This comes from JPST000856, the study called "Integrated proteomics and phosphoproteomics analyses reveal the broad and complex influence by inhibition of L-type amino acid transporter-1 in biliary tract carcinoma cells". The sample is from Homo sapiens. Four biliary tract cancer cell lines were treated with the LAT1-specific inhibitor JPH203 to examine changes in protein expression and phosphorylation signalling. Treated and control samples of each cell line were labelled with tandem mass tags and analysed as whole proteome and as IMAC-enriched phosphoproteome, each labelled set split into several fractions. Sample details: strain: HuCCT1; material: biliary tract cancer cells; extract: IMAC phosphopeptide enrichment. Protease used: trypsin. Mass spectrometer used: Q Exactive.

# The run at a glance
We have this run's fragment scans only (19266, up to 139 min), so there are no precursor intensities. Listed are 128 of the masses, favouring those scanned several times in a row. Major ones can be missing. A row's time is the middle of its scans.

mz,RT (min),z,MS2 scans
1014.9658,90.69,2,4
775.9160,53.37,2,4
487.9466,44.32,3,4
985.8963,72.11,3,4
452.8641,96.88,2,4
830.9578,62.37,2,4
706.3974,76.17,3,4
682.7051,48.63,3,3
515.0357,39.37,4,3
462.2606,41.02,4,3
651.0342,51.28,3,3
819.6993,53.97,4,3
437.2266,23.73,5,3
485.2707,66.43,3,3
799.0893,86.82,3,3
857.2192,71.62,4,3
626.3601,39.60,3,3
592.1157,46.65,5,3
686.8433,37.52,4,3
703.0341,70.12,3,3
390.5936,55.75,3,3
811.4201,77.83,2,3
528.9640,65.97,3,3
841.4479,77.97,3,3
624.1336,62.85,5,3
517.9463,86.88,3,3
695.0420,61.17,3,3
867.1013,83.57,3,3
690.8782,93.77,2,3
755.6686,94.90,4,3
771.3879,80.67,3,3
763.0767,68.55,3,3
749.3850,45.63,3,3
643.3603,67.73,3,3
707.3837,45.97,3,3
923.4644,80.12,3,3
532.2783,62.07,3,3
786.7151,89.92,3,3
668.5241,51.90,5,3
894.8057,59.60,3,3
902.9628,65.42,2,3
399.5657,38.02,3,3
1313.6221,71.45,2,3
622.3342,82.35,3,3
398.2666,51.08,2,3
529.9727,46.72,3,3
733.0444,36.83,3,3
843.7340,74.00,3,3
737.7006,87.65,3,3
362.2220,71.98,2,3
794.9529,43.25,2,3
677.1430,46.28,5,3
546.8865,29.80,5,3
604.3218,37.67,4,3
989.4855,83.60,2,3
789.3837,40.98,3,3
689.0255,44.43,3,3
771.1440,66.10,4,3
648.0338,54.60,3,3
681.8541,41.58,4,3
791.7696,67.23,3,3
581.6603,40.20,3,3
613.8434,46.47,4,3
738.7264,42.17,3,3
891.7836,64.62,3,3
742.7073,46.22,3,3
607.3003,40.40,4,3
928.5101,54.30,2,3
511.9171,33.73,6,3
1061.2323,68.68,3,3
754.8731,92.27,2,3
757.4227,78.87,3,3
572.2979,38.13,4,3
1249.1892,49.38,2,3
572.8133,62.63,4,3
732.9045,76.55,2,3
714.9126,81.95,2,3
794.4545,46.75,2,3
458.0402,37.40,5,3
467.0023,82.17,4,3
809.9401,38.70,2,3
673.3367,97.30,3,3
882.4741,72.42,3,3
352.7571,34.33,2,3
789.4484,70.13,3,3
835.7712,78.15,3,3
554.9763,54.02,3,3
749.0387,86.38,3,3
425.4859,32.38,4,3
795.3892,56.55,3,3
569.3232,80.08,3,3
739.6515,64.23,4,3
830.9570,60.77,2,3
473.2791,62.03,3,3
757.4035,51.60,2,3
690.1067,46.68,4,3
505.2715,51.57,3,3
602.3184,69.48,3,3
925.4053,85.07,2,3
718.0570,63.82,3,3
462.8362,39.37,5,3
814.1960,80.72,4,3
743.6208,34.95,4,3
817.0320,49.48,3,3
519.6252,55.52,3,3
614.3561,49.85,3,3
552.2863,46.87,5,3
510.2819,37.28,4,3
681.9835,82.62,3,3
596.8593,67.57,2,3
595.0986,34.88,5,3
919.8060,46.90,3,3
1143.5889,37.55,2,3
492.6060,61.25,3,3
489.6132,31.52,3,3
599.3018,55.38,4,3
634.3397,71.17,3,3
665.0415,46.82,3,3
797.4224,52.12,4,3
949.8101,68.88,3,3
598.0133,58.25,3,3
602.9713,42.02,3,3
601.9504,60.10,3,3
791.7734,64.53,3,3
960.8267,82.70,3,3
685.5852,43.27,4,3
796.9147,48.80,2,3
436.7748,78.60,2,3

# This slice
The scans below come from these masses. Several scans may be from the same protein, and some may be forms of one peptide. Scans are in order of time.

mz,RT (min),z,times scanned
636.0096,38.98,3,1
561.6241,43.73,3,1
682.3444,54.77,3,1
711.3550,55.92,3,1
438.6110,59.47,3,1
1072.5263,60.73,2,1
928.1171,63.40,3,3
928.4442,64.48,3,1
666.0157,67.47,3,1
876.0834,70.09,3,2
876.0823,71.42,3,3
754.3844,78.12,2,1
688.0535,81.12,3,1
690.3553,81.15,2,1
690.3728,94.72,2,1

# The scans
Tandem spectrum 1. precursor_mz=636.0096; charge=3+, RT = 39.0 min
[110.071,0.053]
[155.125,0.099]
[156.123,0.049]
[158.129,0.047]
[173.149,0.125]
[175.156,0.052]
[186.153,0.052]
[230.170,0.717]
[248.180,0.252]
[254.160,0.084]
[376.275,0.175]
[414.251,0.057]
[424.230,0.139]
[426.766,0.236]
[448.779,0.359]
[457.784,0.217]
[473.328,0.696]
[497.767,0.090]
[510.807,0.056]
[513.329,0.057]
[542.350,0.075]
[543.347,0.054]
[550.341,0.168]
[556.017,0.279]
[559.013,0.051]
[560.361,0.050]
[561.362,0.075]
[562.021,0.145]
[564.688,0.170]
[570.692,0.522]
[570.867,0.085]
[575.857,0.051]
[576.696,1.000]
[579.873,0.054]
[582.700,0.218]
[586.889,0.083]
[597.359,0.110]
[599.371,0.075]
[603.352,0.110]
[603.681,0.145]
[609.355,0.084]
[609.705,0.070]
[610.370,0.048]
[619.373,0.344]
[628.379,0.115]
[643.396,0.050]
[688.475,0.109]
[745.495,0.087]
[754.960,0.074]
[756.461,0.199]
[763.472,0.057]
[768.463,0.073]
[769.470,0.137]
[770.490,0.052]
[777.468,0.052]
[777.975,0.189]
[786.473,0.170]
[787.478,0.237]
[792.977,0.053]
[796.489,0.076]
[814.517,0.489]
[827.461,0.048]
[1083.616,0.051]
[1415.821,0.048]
Assigned peaks:
m/z 230.170: tag ion
m/z 473.328: y2
m/z 814.517: b4-H3PO4
m/z 448.779: y6-H3PO4²⁺
m/z 376.275: y1
m/z 603.681: p-H3PO4³⁺ 13C
m/z 603.352: p-H3PO4³⁺
m/z 688.475: b2
m/z 497.767: y6²⁺
m/z 745.495: b3
m/z 542.350: y3-H2O
m/z 643.396: y4-H3PO4
m/z 560.361: y3
ID: [+229.1629]-TK[+229.1629]GS[+79.9663]PRT[+79.9663]SPK[+229.1629] - 55%; [+229.1629]-TK[+229.1629]GS[+79.9663]PRTS[+79.9663]PK[+229.1629] - 45%
Localization is not certain.
From: Enhancer of mRNA-decapping protein 4 (EDC4, Q6P2E9)

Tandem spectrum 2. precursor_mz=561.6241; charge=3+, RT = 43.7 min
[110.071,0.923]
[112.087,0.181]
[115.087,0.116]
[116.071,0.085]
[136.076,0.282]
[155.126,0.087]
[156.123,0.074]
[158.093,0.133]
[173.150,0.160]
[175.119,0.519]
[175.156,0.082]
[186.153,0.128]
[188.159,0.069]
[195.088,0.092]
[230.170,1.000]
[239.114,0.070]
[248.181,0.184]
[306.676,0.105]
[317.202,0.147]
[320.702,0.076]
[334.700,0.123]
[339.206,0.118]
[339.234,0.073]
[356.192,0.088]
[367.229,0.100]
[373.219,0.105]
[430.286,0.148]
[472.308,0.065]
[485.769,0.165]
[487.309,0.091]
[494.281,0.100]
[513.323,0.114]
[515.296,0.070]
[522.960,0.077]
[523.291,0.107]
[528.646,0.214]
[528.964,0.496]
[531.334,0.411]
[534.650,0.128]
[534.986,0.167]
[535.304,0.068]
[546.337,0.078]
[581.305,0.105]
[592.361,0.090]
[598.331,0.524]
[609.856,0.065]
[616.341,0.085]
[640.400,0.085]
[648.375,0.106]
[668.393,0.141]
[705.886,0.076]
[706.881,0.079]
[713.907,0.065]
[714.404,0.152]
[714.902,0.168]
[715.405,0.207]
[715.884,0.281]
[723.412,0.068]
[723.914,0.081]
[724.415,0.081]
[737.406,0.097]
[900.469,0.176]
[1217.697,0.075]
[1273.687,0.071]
Assigned peaks:
m/z 230.170: tag ion
m/z 110.071: H immonium
m/z 598.331: y6-H3PO4
m/z 175.119: y1
m/z 528.964: p-H3PO4³⁺
m/z 531.334: b3
m/z 136.076: Y immonium
m/z 112.087: R-NH3 immonium
m/z 485.769: b6-NH3²⁺
m/z 430.286: b2
m/z 317.202: b1
m/z 668.393: b4
m/z 158.093: y1-NH3
m/z 334.700: b4²⁺
m/z 513.323: b3-H2O
m/z 494.281: b6²⁺
m/z 640.400: a4
m/z 705.886: b11-H3PO4²⁺
m/z 239.114: internal-TH
ID: [+229.1629]-SITHYRPVS[+79.9663]ASR - 85%; [+229.1629]-SITHYRPVSAS[+79.9663]R - 10%
Localization is not certain.
From: Emerin (EMD, P50402)

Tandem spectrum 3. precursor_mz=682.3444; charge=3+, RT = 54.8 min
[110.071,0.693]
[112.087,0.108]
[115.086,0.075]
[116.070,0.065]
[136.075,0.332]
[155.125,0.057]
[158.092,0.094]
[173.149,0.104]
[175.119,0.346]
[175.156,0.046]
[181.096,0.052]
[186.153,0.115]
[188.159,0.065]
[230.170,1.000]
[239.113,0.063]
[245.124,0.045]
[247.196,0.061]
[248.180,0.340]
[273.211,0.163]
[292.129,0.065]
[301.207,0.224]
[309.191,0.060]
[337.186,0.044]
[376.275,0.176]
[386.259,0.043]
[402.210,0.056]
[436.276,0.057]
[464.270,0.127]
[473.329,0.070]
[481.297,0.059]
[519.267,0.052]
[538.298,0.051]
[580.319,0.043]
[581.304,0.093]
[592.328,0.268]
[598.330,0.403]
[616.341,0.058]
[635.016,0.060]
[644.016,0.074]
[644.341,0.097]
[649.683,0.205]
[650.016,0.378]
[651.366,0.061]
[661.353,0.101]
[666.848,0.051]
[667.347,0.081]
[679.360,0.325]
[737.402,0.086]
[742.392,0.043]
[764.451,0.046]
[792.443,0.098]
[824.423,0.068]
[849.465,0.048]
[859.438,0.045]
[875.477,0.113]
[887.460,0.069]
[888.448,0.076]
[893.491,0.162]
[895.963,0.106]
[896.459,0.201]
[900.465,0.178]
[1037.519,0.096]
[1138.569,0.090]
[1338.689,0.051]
Relative to scan 2, the neutral mass is about 362.16 Da heavier. Recurring here: that scan's y1. Shifted by that mass: scan 2's b1 to 679.360 (b4 here), b2 to 792.443 (b5 here), b3 to 893.491 (b6 here).
Assigned peaks:
m/z 230.170: tag ion
m/z 110.071: H immonium
m/z 598.330: y6-H3PO4
m/z 650.016: p-H3PO4³⁺ 13C
m/z 175.119: y1
m/z 136.075: Y immonium
m/z 679.360: b4
m/z 592.328: b3
m/z 301.207: b1
m/z 649.683: p-H3PO4³⁺
m/z 273.211: a1
m/z 893.491: b6
m/z 464.270: b2
m/z 875.477: b6-H2O
m/z 112.087: R-NH3 immonium
m/z 661.353: b4-H2O
m/z 792.443: b5
m/z 158.092: y1-NH3
m/z 667.347: b9-NH3²⁺ 13C
m/z 292.129: internal-YQ
m/z 239.113: internal-TH
m/z 651.366: a4
m/z 436.276: a2
m/z 402.210: y4-H3PO4
m/z 666.848: b9-NH3²⁺
m/z 764.451: a5
m/z 245.124: y2-NH3
m/z 742.392: y13-H3PO4²⁺
ID: [+229.1629]-AYQSITHYRPVS[+79.9663]ASR - 90%; [+229.1629]-AYQSITHY[+79.9663]RPVSASR - 5%
Localization is not certain.
From: Emerin (EMD, P50402)

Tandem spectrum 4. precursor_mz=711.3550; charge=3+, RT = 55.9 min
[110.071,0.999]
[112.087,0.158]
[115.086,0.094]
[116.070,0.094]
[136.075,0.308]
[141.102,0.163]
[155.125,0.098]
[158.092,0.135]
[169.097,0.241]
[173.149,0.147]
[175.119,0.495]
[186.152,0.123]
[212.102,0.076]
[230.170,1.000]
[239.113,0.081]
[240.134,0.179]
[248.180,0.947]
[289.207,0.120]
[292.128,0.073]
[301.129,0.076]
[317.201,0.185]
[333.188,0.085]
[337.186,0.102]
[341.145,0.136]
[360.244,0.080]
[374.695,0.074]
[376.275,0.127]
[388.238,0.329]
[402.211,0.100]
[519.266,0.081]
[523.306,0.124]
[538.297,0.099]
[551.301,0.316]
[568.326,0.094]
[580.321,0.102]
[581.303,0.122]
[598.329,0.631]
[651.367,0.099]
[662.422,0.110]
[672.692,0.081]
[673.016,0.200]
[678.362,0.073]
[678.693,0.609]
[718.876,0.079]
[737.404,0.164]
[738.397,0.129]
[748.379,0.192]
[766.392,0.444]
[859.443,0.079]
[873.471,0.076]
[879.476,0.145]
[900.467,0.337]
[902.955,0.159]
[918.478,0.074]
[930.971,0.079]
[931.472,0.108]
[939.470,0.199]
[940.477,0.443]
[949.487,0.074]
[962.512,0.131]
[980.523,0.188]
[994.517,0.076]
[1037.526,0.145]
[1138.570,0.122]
Relative to scan 3, the neutral mass is about 87.03 Da heavier. Shared peaks include that scan's y1. Moved by the same mass: scan 3's b1 to 388.238 (b2 here), b2 to 551.301 (b3 here), b4 to 766.392 (b5 here), b5 to 879.476 (b6 here), b6 to 980.523 (b7 here).
Assigned peaks:
m/z 230.170: tag ion
m/z 110.071: H immonium
m/z 598.329: y6-H3PO4
m/z 678.693: p-H3PO4³⁺
m/z 175.119: y1
m/z 766.392: b5
m/z 388.238: b2
m/z 551.301: b3
m/z 136.075: Y immonium
m/z 748.379: b5-H2O
m/z 980.523: b7
m/z 317.201: b1
m/z 112.087: R-NH3 immonium
m/z 879.476: b6
m/z 158.092: y1-NH3
m/z 962.512: b7-H2O
m/z 738.397: a5
m/z 523.306: a3
m/z 289.207: a1
m/z 402.211: y4-H3PO4
m/z 333.188: y3
m/z 239.113: internal-TH
m/z 360.244: a2
m/z 859.443: y15-H3PO4²⁺
m/z 718.876: b10²⁺
m/z 301.129: internal-HY
m/z 292.128: internal-YQ
m/z 678.362: y12-H3PO4²⁺
ID: [+229.1629]-SAYQSITHYRPVS[+79.9663]ASR - 98%
From: Emerin (EMD, P50402)

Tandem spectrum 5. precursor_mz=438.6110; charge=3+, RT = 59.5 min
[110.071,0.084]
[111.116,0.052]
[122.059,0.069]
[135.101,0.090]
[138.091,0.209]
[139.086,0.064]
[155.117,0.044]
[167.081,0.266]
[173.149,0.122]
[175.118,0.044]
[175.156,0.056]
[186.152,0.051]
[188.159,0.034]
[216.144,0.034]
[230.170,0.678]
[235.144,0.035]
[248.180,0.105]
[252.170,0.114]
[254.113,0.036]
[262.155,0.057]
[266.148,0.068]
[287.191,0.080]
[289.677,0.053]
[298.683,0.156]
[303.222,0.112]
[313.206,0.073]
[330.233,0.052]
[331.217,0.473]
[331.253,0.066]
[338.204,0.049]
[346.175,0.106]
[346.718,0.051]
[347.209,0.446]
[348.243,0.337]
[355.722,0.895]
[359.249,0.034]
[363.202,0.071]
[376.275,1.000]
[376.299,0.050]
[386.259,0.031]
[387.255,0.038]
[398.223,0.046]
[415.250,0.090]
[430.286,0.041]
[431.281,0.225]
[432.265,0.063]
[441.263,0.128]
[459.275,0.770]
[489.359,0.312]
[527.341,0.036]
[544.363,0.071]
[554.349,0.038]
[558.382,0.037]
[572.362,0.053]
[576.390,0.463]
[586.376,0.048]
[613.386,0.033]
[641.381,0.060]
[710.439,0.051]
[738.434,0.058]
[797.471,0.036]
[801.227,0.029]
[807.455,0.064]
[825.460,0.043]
Assigned peaks:
m/z 376.275: y1
m/z 230.170: tag ion
m/z 489.359: y2
m/z 807.455: b6-H2O
m/z 330.233: a1
m/z 710.439: b5
m/z 586.376: y3-H2O
m/z 825.460: b6
m/z 797.471: a6
m/z 359.249: y1-NH3
m/z 613.386: b4
ID: [+229.1629]-QAALPDLK[+229.1629] - 70%; none of these - 30%
From: Dual oxidase maturation factor 2 (DUOXA2, Q1HG44), if the peptide is right

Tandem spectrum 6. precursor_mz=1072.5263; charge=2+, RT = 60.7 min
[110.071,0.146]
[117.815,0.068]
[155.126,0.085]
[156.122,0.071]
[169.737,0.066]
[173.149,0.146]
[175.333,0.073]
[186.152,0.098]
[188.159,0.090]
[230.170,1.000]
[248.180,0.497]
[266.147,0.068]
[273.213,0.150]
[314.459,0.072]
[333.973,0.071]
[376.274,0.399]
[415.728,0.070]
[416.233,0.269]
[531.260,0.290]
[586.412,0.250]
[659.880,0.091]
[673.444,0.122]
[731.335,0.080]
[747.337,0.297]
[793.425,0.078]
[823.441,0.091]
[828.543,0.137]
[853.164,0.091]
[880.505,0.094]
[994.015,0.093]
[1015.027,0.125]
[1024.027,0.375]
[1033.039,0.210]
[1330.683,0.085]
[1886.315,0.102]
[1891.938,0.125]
Assigned peaks:
m/z 230.170: tag ion
m/z 376.274: y1
m/z 747.337: b5
m/z 531.260: b3
m/z 416.233: b2
m/z 586.412: y3
m/z 273.213: a1
m/z 673.444: y4
ID: [+229.1629]-ADDTDS[+79.9663]QSWRSPLK[+229.1629] - 45%; [+229.1629]-ADDTDSQS[+79.9663]WRSPLK[+229.1629] - 35%; [+229.1629]-ADDTDSQSWRS[+79.9663]PLK[+229.1629] - 5%
Localization is not certain.
From: Isoform 8 of Filamin-B (FLNB, O75369-8)

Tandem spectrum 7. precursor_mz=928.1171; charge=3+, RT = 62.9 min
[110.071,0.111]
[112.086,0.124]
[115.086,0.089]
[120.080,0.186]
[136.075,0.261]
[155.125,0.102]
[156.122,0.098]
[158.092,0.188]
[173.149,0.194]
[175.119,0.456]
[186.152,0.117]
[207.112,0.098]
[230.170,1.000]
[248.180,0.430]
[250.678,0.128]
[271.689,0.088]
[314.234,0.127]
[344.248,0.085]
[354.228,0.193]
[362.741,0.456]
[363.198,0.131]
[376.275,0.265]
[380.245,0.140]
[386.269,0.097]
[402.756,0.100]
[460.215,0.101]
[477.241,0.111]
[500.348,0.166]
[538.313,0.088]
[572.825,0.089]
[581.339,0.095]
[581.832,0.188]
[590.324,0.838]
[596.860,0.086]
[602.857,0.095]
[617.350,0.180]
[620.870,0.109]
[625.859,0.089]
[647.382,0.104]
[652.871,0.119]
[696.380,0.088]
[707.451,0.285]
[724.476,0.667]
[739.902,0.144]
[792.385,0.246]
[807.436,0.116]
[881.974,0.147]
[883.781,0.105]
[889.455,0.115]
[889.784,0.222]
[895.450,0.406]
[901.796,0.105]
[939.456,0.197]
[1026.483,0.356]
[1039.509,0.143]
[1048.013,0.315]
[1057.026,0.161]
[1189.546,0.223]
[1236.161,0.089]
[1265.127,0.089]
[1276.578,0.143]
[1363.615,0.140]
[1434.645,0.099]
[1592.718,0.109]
Assigned peaks:
m/z 230.170: tag ion
m/z 590.324: y5
m/z 724.476: b4-H3PO4
m/z 362.741: b4-H3PO4²⁺
m/z 175.119: y1
m/z 895.450: p-H3PO4³⁺
m/z 1026.483: y9
m/z 1048.013: b18-H3PO4²⁺
m/z 136.075: Y immonium
m/z 792.385: y7
m/z 1189.546: y10
m/z 939.456: y8
m/z 158.092: y1-NH3
m/z 120.080: F immonium
m/z 1276.578: y11
m/z 1363.615: y12
m/z 363.198: y3
m/z 112.086: R-NH3 immonium
m/z 477.241: y4
m/z 1592.718: y15
m/z 460.215: y4-NH3
m/z 1434.645: y13
m/z 386.269: b1
m/z 625.859: b10-H3PO4²⁺
m/z 271.689: b2²⁺
ID: [+229.1629]-RRLS[+79.9663]PPSSSAASSYSFSDLNSTR - 98%
From: Emerin (EMD, P50402)

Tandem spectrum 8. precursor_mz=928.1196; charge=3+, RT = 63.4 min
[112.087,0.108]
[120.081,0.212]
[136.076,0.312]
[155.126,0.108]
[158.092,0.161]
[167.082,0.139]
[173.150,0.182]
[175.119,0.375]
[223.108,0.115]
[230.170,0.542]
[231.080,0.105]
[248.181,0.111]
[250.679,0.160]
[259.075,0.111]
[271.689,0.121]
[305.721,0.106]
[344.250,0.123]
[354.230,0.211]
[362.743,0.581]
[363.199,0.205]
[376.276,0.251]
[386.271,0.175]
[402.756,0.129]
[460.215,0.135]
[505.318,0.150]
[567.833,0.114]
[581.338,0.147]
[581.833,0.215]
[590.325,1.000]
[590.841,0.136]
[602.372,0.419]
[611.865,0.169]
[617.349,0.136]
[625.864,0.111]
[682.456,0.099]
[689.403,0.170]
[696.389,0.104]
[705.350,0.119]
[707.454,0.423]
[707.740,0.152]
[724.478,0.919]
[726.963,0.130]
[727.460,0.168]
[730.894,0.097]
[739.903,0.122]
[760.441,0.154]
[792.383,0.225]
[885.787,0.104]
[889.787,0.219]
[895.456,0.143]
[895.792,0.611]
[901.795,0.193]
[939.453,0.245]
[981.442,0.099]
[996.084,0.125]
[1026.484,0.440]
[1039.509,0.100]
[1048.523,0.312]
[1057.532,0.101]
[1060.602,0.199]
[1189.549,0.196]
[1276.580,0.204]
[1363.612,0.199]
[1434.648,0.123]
The same precursor as scan 7. Shared peaks include that scan's y5, y7, y8, y9, y10, y11, y12 and y13.
Assigned peaks:
m/z 590.325: y5
m/z 724.478: b4-H3PO4
m/z 362.743: b4-H3PO4²⁺
m/z 230.170: tag ion
m/z 1026.484: y9
m/z 175.119: y1
m/z 136.076: Y immonium
m/z 939.453: y8
m/z 792.383: y7
m/z 120.081: F immonium
m/z 363.199: y3
m/z 1276.580: y11
m/z 1363.612: y12
m/z 1189.549: y10
m/z 386.271: b1
m/z 158.092: y1-NH3
m/z 895.456: p-H3PO4³⁺
m/z 460.215: y4-NH3
m/z 1434.648: y13
m/z 271.689: b2²⁺
m/z 705.350: y6
m/z 625.864: b10-H3PO4²⁺
m/z 112.087: R-NH3 immonium
ID: [+229.1629]-RRLS[+79.9663]PPSSSAASSYSFSDLNSTR - 98%
From: Emerin (EMD, P50402)

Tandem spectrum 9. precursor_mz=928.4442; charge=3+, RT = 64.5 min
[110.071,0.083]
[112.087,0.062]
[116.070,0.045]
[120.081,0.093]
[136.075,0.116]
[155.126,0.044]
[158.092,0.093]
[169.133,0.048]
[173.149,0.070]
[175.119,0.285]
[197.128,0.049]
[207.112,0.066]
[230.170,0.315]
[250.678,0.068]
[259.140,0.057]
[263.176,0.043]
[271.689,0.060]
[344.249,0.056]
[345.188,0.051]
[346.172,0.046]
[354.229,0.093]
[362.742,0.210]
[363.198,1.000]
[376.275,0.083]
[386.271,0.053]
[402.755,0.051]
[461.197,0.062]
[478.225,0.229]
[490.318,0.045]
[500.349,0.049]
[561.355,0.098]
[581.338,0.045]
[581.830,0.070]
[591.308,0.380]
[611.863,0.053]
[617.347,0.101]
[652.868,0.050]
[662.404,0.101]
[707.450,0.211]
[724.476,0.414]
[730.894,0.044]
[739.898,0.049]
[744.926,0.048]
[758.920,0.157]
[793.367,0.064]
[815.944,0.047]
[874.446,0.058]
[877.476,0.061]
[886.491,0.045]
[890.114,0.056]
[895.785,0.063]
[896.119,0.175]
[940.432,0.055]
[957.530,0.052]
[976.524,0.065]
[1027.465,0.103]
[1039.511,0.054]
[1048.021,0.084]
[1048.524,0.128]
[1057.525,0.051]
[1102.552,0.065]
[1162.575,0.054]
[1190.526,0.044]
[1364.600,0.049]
Relative to scan 8, this peptide measures about 0.97 Da heavier. Recurring here: scan 8's b1, b2²⁺, y1 and y3. Shifted by that mass: scan 8's y5 to 591.308.
Assigned peaks:
m/z 363.198: y3
m/z 724.476: b4-H2O
m/z 591.308: y5
m/z 230.170: tag ion
m/z 175.119: y1
m/z 478.225: y4
m/z 362.742: b4-H2O²⁺
m/z 896.119: p-H3PO4³⁺ 13C
m/z 1048.524: b18-H3PO4²⁺ 13C
m/z 136.075: Y immonium
m/z 120.081: F immonium
m/z 158.092: y1-NH3
m/z 1048.021: b18-H3PO4²⁺
m/z 895.785: p-H3PO4³⁺
m/z 112.087: R-NH3 immonium
m/z 461.197: y4-NH3
m/z 271.689: b2²⁺
m/z 259.140: y2-NH3
m/z 386.271: b1
m/z 345.188: y3-H2O
m/z 346.172: y3-NH3
m/z 1190.526: y22-H2O²⁺
m/z 263.176: b2-NH3²⁺
ID: [+229.1629]-RRLSPPSSSAASSYSFS[+79.9663]DLN[+0.9840]STR - 75%; none of these - 25%
From: Emerin (EMD, P50402), if the peptide is right

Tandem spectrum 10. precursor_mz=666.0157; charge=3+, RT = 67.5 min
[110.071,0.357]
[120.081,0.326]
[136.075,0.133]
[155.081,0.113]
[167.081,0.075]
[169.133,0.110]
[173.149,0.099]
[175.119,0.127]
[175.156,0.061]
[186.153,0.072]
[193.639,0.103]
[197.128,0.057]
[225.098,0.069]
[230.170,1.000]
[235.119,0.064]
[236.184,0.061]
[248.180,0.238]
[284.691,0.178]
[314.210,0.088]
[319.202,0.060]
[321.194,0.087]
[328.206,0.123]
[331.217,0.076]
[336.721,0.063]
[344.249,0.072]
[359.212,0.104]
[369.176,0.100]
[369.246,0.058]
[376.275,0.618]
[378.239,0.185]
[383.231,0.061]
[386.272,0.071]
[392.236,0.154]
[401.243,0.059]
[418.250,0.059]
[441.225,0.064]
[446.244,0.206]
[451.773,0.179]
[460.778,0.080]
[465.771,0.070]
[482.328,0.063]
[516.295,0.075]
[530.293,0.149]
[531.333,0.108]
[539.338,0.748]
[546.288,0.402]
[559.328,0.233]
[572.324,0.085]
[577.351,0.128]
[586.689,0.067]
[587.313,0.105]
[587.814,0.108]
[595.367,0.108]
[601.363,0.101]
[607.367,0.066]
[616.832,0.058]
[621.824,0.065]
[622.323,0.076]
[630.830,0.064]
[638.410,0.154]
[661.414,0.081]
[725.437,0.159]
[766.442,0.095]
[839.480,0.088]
Assigned peaks:
m/z 230.170: tag ion
m/z 539.338: y2
m/z 376.275: y1
m/z 120.081: F immonium
m/z 284.691: b3-H3PO4²⁺
m/z 725.437: y4
m/z 392.236: b5-H3PO4²⁺
m/z 638.410: y3
m/z 530.293: b7-H3PO4²⁺
m/z 136.075: Y immonium
m/z 328.206: b4-H3PO4²⁺
m/z 587.814: b8-H3PO4²⁺ 13C
m/z 587.313: b8-H3PO4²⁺
m/z 193.639: b1²⁺
m/z 839.480: y5
m/z 622.323: y8²⁺
m/z 386.272: b1
m/z 465.771: b6-H3PO4²⁺
m/z 630.830: b9-H3PO4²⁺
m/z 441.225: b5²⁺
m/z 482.328: b2-NH3
ID: [+229.1629]-RLS[+79.9663]SQFENSVYK[+229.1629] - 90%; [+229.1629]-RLSS[+79.9663]QFENSVYK[+229.1629] - 10%
Localization is not certain.
From: MORC family CW-type zinc finger protein 3 (MORC3, Q14149)

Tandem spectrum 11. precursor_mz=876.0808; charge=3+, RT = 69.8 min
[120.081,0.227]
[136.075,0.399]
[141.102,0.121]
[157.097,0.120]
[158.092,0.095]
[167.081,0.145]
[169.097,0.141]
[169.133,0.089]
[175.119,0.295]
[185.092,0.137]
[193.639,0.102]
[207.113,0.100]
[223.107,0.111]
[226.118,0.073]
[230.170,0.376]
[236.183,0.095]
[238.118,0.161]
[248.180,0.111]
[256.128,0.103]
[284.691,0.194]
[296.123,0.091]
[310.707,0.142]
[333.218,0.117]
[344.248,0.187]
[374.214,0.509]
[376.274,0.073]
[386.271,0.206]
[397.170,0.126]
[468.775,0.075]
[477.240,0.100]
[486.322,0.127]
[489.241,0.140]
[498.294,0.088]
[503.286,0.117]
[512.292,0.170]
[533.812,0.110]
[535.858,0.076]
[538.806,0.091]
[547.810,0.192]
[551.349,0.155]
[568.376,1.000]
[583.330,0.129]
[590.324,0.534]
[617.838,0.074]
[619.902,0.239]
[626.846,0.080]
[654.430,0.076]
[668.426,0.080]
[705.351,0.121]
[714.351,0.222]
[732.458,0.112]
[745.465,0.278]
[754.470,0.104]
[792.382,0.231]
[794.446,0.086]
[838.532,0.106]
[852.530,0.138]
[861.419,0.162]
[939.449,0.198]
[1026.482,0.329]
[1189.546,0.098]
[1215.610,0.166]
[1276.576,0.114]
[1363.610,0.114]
Relative to scan 7, the neutral mass is about 156.11 Da lighter. Recurring here: scan 7's y4, y5, y7, y8, y9, y10, y11 and y12. Moved by the same mass, divided by the ion's charge: scan 7's b2²⁺ to 193.639 (b1²⁺ here).
Assigned peaks:
m/z 568.376: b3-H3PO4
m/z 590.324: y5
m/z 136.075: Y immonium
m/z 230.170: tag ion
m/z 1026.482: y9
m/z 175.119: y1
m/z 792.382: y7
m/z 120.081: F immonium
m/z 386.271: b1
m/z 939.449: y8
m/z 284.691: b3-H3PO4²⁺
m/z 547.810: b9-H3PO4²⁺
m/z 512.292: b8-H3PO4²⁺
m/z 167.081: internal-PS-H2O
m/z 185.092: internal-PS
m/z 583.330: b10-H3PO4²⁺
m/z 705.351: y6
m/z 157.097: internal-PS-CO
m/z 333.218: b4-H3PO4²⁺
m/z 1276.576: y11
m/z 1363.610: y12
m/z 193.639: b1²⁺
m/z 477.240: y4
m/z 1189.546: y10
m/z 158.092: y1-NH3
m/z 626.846: b11-H3PO4²⁺
m/z 468.775: b7-H3PO4²⁺
ID: [+229.1629]-RLS[+79.9663]PPSSSAASSYSFSDLNSTR - 99%
From: Emerin (EMD, P50402)

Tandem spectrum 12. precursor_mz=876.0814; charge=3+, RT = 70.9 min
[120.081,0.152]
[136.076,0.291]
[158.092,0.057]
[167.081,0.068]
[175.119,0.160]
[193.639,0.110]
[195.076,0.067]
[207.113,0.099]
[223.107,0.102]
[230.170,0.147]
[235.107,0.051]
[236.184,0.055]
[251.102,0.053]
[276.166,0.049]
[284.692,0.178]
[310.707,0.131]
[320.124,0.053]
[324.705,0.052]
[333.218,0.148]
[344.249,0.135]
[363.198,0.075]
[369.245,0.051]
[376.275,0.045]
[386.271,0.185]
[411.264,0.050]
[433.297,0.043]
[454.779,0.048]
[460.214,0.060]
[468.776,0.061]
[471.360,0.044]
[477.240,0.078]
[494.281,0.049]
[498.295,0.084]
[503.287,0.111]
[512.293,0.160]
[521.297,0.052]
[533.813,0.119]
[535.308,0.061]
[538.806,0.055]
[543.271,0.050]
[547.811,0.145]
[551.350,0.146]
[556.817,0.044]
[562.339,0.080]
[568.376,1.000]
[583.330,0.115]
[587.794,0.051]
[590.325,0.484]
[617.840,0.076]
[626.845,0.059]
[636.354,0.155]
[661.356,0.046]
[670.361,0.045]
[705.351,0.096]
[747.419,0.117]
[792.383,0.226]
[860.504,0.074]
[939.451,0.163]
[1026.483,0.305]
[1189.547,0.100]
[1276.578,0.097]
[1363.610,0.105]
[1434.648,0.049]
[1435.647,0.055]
The same precursor as scan 11. The peaks in common include that scan's y5, y6, y7, y8, y9, y10, y11 and y12.
Assigned peaks:
m/z 568.376: b3-H3PO4
m/z 590.325: y5
m/z 1026.483: y9
m/z 136.076: Y immonium
m/z 792.383: y7
m/z 386.271: b1
m/z 284.692: b3-H3PO4²⁺
m/z 939.451: y8
m/z 175.119: y1
m/z 512.293: b8-H3PO4²⁺
m/z 120.081: F immonium
m/z 333.218: b4-H3PO4²⁺
m/z 230.170: tag ion
m/z 547.811: b9-H3PO4²⁺
m/z 583.330: b10-H3PO4²⁺
m/z 193.639: b1²⁺
m/z 1363.610: y12
m/z 223.107: internal-SY-CO
m/z 1189.547: y10
m/z 207.113: internal-SF-CO
m/z 1276.578: y11
m/z 705.351: y6
m/z 477.240: y4
m/z 363.198: y3
m/z 468.776: b7-H3PO4²⁺
m/z 460.214: y4-NH3
m/z 626.845: b11-H3PO4²⁺
m/z 158.092: y1-NH3
m/z 1435.647: y13 13C
m/z 251.102: internal-SY
m/z 235.107: internal-SF
m/z 587.794: b9-H2O²⁺
m/z 1434.648: y13
m/z 276.166: y2
m/z 670.361: b12-H3PO4²⁺
m/z 471.360: a2
ID: [+229.1629]-RLS[+79.9663]PPSSSAASSYSFSDLNSTR - 99%
From: Emerin (EMD, P50402)

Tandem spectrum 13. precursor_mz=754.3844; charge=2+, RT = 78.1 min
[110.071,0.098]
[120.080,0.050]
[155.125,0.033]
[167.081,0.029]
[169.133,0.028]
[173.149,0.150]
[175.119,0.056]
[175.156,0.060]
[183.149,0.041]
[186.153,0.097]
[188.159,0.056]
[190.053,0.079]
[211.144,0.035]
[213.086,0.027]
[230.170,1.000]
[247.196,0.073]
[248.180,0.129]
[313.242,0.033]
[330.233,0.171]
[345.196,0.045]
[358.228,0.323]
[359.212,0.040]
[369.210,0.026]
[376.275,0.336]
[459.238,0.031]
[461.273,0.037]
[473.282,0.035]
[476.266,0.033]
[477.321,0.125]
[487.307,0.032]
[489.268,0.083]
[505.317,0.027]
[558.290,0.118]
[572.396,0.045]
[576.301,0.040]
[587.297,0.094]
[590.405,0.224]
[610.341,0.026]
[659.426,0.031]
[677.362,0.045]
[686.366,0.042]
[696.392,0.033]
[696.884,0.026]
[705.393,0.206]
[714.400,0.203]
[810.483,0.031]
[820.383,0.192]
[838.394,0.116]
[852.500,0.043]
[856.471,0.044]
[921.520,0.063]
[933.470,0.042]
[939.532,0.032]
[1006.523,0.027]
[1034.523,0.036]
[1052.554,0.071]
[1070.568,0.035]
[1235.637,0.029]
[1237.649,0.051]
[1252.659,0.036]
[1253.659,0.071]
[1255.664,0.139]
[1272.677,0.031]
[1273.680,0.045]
Assigned peaks:
m/z 230.170: tag ion
m/z 376.275: y1
m/z 358.228: b1
m/z 590.405: y3
m/z 705.393: p-H3PO4²⁺
m/z 820.383: b5-H3PO4
m/z 330.233: a1
m/z 477.321: y2
m/z 558.290: b3-H3PO4
m/z 489.268: b2
m/z 1052.554: y7-H3PO4
m/z 921.520: y6-H3PO4
m/z 120.080: F immonium
m/z 572.396: y3-H2O
m/z 852.500: y5
m/z 933.470: b6-H3PO4
m/z 461.273: a2
m/z 1034.523: b7-H3PO4
ID: [+229.1629]-QMS[+79.9663]FDLTK[+229.1629] - 99%
From: Kinase D-interacting substrate of 220 kDa (KIDINS220, Q9ULH0)

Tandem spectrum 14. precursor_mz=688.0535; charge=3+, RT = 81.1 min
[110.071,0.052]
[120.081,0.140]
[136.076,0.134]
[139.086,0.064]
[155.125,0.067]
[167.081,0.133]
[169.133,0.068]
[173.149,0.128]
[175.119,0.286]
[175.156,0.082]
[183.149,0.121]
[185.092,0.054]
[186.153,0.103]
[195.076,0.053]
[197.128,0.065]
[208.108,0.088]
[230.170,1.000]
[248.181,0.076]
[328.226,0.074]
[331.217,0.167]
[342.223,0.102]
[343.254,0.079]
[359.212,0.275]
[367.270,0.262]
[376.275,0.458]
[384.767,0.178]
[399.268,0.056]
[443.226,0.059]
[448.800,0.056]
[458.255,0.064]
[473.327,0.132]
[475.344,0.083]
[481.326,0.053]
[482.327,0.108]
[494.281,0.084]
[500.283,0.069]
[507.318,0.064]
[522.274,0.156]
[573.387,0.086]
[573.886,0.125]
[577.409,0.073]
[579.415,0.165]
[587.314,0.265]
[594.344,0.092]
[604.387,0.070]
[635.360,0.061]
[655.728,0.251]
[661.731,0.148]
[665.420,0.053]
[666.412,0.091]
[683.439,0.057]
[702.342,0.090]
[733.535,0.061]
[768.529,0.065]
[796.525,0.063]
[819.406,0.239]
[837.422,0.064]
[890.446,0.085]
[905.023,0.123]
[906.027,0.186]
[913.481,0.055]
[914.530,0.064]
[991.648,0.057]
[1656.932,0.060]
Assigned peaks:
m/z 230.170: tag ion
m/z 376.275: y1
m/z 359.212: b1
m/z 367.270: y2²⁺
m/z 819.406: b5-H3PO4
m/z 331.217: a1
m/z 522.274: b2
m/z 136.076: Y immonium
m/z 573.387: y6²⁺
m/z 890.446: b6-H3PO4
m/z 494.281: a2
m/z 635.360: b3
m/z 733.535: y2
m/z 481.326: y4²⁺
ID: [+229.1629]-EYLS[+79.9663]DALLDK[+229.1629]K[+229.1629] - 99%
From: Kinase D-interacting substrate of 220 kDa (KIDINS220, Q9ULH0)

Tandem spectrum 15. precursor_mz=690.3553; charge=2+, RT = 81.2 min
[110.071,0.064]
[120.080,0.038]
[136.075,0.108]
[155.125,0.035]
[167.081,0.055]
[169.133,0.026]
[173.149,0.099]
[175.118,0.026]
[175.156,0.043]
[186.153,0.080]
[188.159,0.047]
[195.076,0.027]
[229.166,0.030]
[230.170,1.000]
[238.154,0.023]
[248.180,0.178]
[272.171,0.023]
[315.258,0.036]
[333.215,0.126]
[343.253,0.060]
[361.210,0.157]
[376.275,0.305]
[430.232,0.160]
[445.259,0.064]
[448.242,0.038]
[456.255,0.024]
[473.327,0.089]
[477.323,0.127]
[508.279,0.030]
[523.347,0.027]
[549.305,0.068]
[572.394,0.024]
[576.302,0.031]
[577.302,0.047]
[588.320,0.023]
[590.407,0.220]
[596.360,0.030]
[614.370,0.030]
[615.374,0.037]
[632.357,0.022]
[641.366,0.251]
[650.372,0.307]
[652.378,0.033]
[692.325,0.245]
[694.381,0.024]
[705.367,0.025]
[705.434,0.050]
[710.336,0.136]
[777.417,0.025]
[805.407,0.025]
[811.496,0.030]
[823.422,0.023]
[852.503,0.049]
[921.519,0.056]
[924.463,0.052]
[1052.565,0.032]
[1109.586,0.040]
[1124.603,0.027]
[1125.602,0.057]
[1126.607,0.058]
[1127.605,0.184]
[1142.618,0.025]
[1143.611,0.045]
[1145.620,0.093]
Compared with scan 13, the neutral mass is about 128.06 Da lighter. The peaks in common include scan 13's y1, y2, y3 and y5. Shifted by that mass: scan 13's b2 to 361.210 (b1 here).
Assigned peaks:
m/z 230.170: tag ion
m/z 376.275: y1
m/z 641.366: p-H3PO4²⁺
m/z 692.325: b4-H3PO4
m/z 590.407: y3
m/z 430.232: b2-H3PO4
m/z 361.210: b1
m/z 477.323: y2
m/z 333.215: a1
m/z 921.519: y6-H3PO4
m/z 705.434: y4
m/z 852.503: y5
m/z 577.302: b3-H3PO4
m/z 120.080: F immonium
m/z 805.407: b5-H3PO4
m/z 572.394: y3-H2O
ID: [+229.1629]-MS[+79.9663]FDLTK[+229.1629] - 99%
From: Kinase D-interacting substrate of 220 kDa (KIDINS220, Q9ULH0)

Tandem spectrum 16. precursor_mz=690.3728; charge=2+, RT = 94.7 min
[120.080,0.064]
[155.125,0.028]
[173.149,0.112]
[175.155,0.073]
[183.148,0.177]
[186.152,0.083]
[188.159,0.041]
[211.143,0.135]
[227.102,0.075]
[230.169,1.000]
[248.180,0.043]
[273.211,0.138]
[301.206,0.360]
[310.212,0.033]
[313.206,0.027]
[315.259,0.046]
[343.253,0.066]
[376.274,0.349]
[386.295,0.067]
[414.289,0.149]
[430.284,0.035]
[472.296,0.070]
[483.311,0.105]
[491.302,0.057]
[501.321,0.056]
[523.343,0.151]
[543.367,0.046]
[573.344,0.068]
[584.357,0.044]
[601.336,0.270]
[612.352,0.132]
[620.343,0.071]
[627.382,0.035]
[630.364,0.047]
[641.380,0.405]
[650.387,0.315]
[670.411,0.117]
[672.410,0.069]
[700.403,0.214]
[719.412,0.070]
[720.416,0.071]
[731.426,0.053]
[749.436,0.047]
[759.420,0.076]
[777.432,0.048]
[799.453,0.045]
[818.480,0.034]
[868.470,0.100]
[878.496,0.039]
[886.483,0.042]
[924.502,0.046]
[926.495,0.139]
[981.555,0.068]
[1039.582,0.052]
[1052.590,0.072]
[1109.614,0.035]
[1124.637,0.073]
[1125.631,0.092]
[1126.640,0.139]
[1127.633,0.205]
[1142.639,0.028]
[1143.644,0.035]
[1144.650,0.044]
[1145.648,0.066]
Assigned peaks:
m/z 230.169: tag ion
m/z 641.380: p-H3PO4²⁺
m/z 301.206: b1
m/z 376.274: y1
m/z 523.343: y2
m/z 414.289: b2
m/z 273.211: a1
m/z 612.352: b4-H3PO4
m/z 670.411: y3
m/z 483.311: b3-H3PO4
m/z 868.470: y5-H3PO4
m/z 759.420: b5-H3PO4
m/z 981.555: y6-H3PO4
m/z 386.295: a2
m/z 120.080: F immonium
m/z 799.453: y4
ID: [+229.1629]-ALS[+79.9663]EFFK[+229.1629] - 99%
From: Isoform 8 of Filamin-B (FLNB, O75369-8)

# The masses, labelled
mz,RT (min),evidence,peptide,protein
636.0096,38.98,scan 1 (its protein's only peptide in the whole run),[+229.1629]-TK[+229.1629]GS[+79.9663]PRT[+79.9663]SPK[+229.1629] (site uncertain),EDC4 (rests on one peptide)
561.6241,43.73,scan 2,[+229.1629]-SITHYRPVS[+79.9663]ASR (site uncertain),EMD
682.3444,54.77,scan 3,[+229.1629]-AYQSITHYRPVS[+79.9663]ASR (site uncertain),EMD
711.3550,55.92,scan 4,[+229.1629]-SAYQSITHYRPVS[+79.9663]ASR,EMD
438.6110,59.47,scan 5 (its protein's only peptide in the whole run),[+229.1629]-QAALPDLK[+229.1629] (uncertain),"DUOXA2, if the peptide is right (rests on one peptide)"
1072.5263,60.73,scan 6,[+229.1629]-ADDTDS[+79.9663]QSWRSPLK[+229.1629] (site uncertain),FLNB
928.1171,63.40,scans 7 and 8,[+229.1629]-RRLS[+79.9663]PPSSSAASSYSFSDLNSTR,EMD
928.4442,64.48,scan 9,[+229.1629]-RRLSPPSSSAASSYSFS[+79.9663]DLN[+0.9840]STR (uncertain),"EMD, if the peptide is right"
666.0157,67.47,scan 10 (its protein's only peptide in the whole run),[+229.1629]-RLS[+79.9663]SQFENSVYK[+229.1629] (site uncertain),MORC3 (rests on one peptide)
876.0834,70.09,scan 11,[+229.1629]-RLS[+79.9663]PPSSSAASSYSFSDLNSTR,EMD
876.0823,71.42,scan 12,[+229.1629]-RLS[+79.9663]PPSSSAASSYSFSDLNSTR,EMD
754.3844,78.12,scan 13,[+229.1629]-QMS[+79.9663]FDLTK[+229.1629],KIDINS220
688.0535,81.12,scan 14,[+229.1629]-EYLS[+79.9663]DALLDK[+229.1629]K[+229.1629],KIDINS220
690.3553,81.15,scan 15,[+229.1629]-MS[+79.9663]FDLTK[+229.1629],KIDINS220
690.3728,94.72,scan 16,[+229.1629]-ALS[+79.9663]EFFK[+229.1629],FLNB

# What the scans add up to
- Scans 2, 3, 4, 7, 8, 11 and 12: 5 peptides of Emerin (EMD, P50402). These scans cover residues 46-68 and 159-174 of its 254 residues. Scan 9 may belong here too.
- Scans 6 and 16: 2 peptides of Isoform 8 of Filamin-B (FLNB, O75369-8). These scans cover residues 1464-1484 of its 2633 residues.
- Scans 13, 14 and 15: 3 peptides of Kinase D-interacting substrate of 220 kDa (KIDINS220, Q9ULH0). These scans cover residues 916-923 and 1571-1581 of its 1771 residues.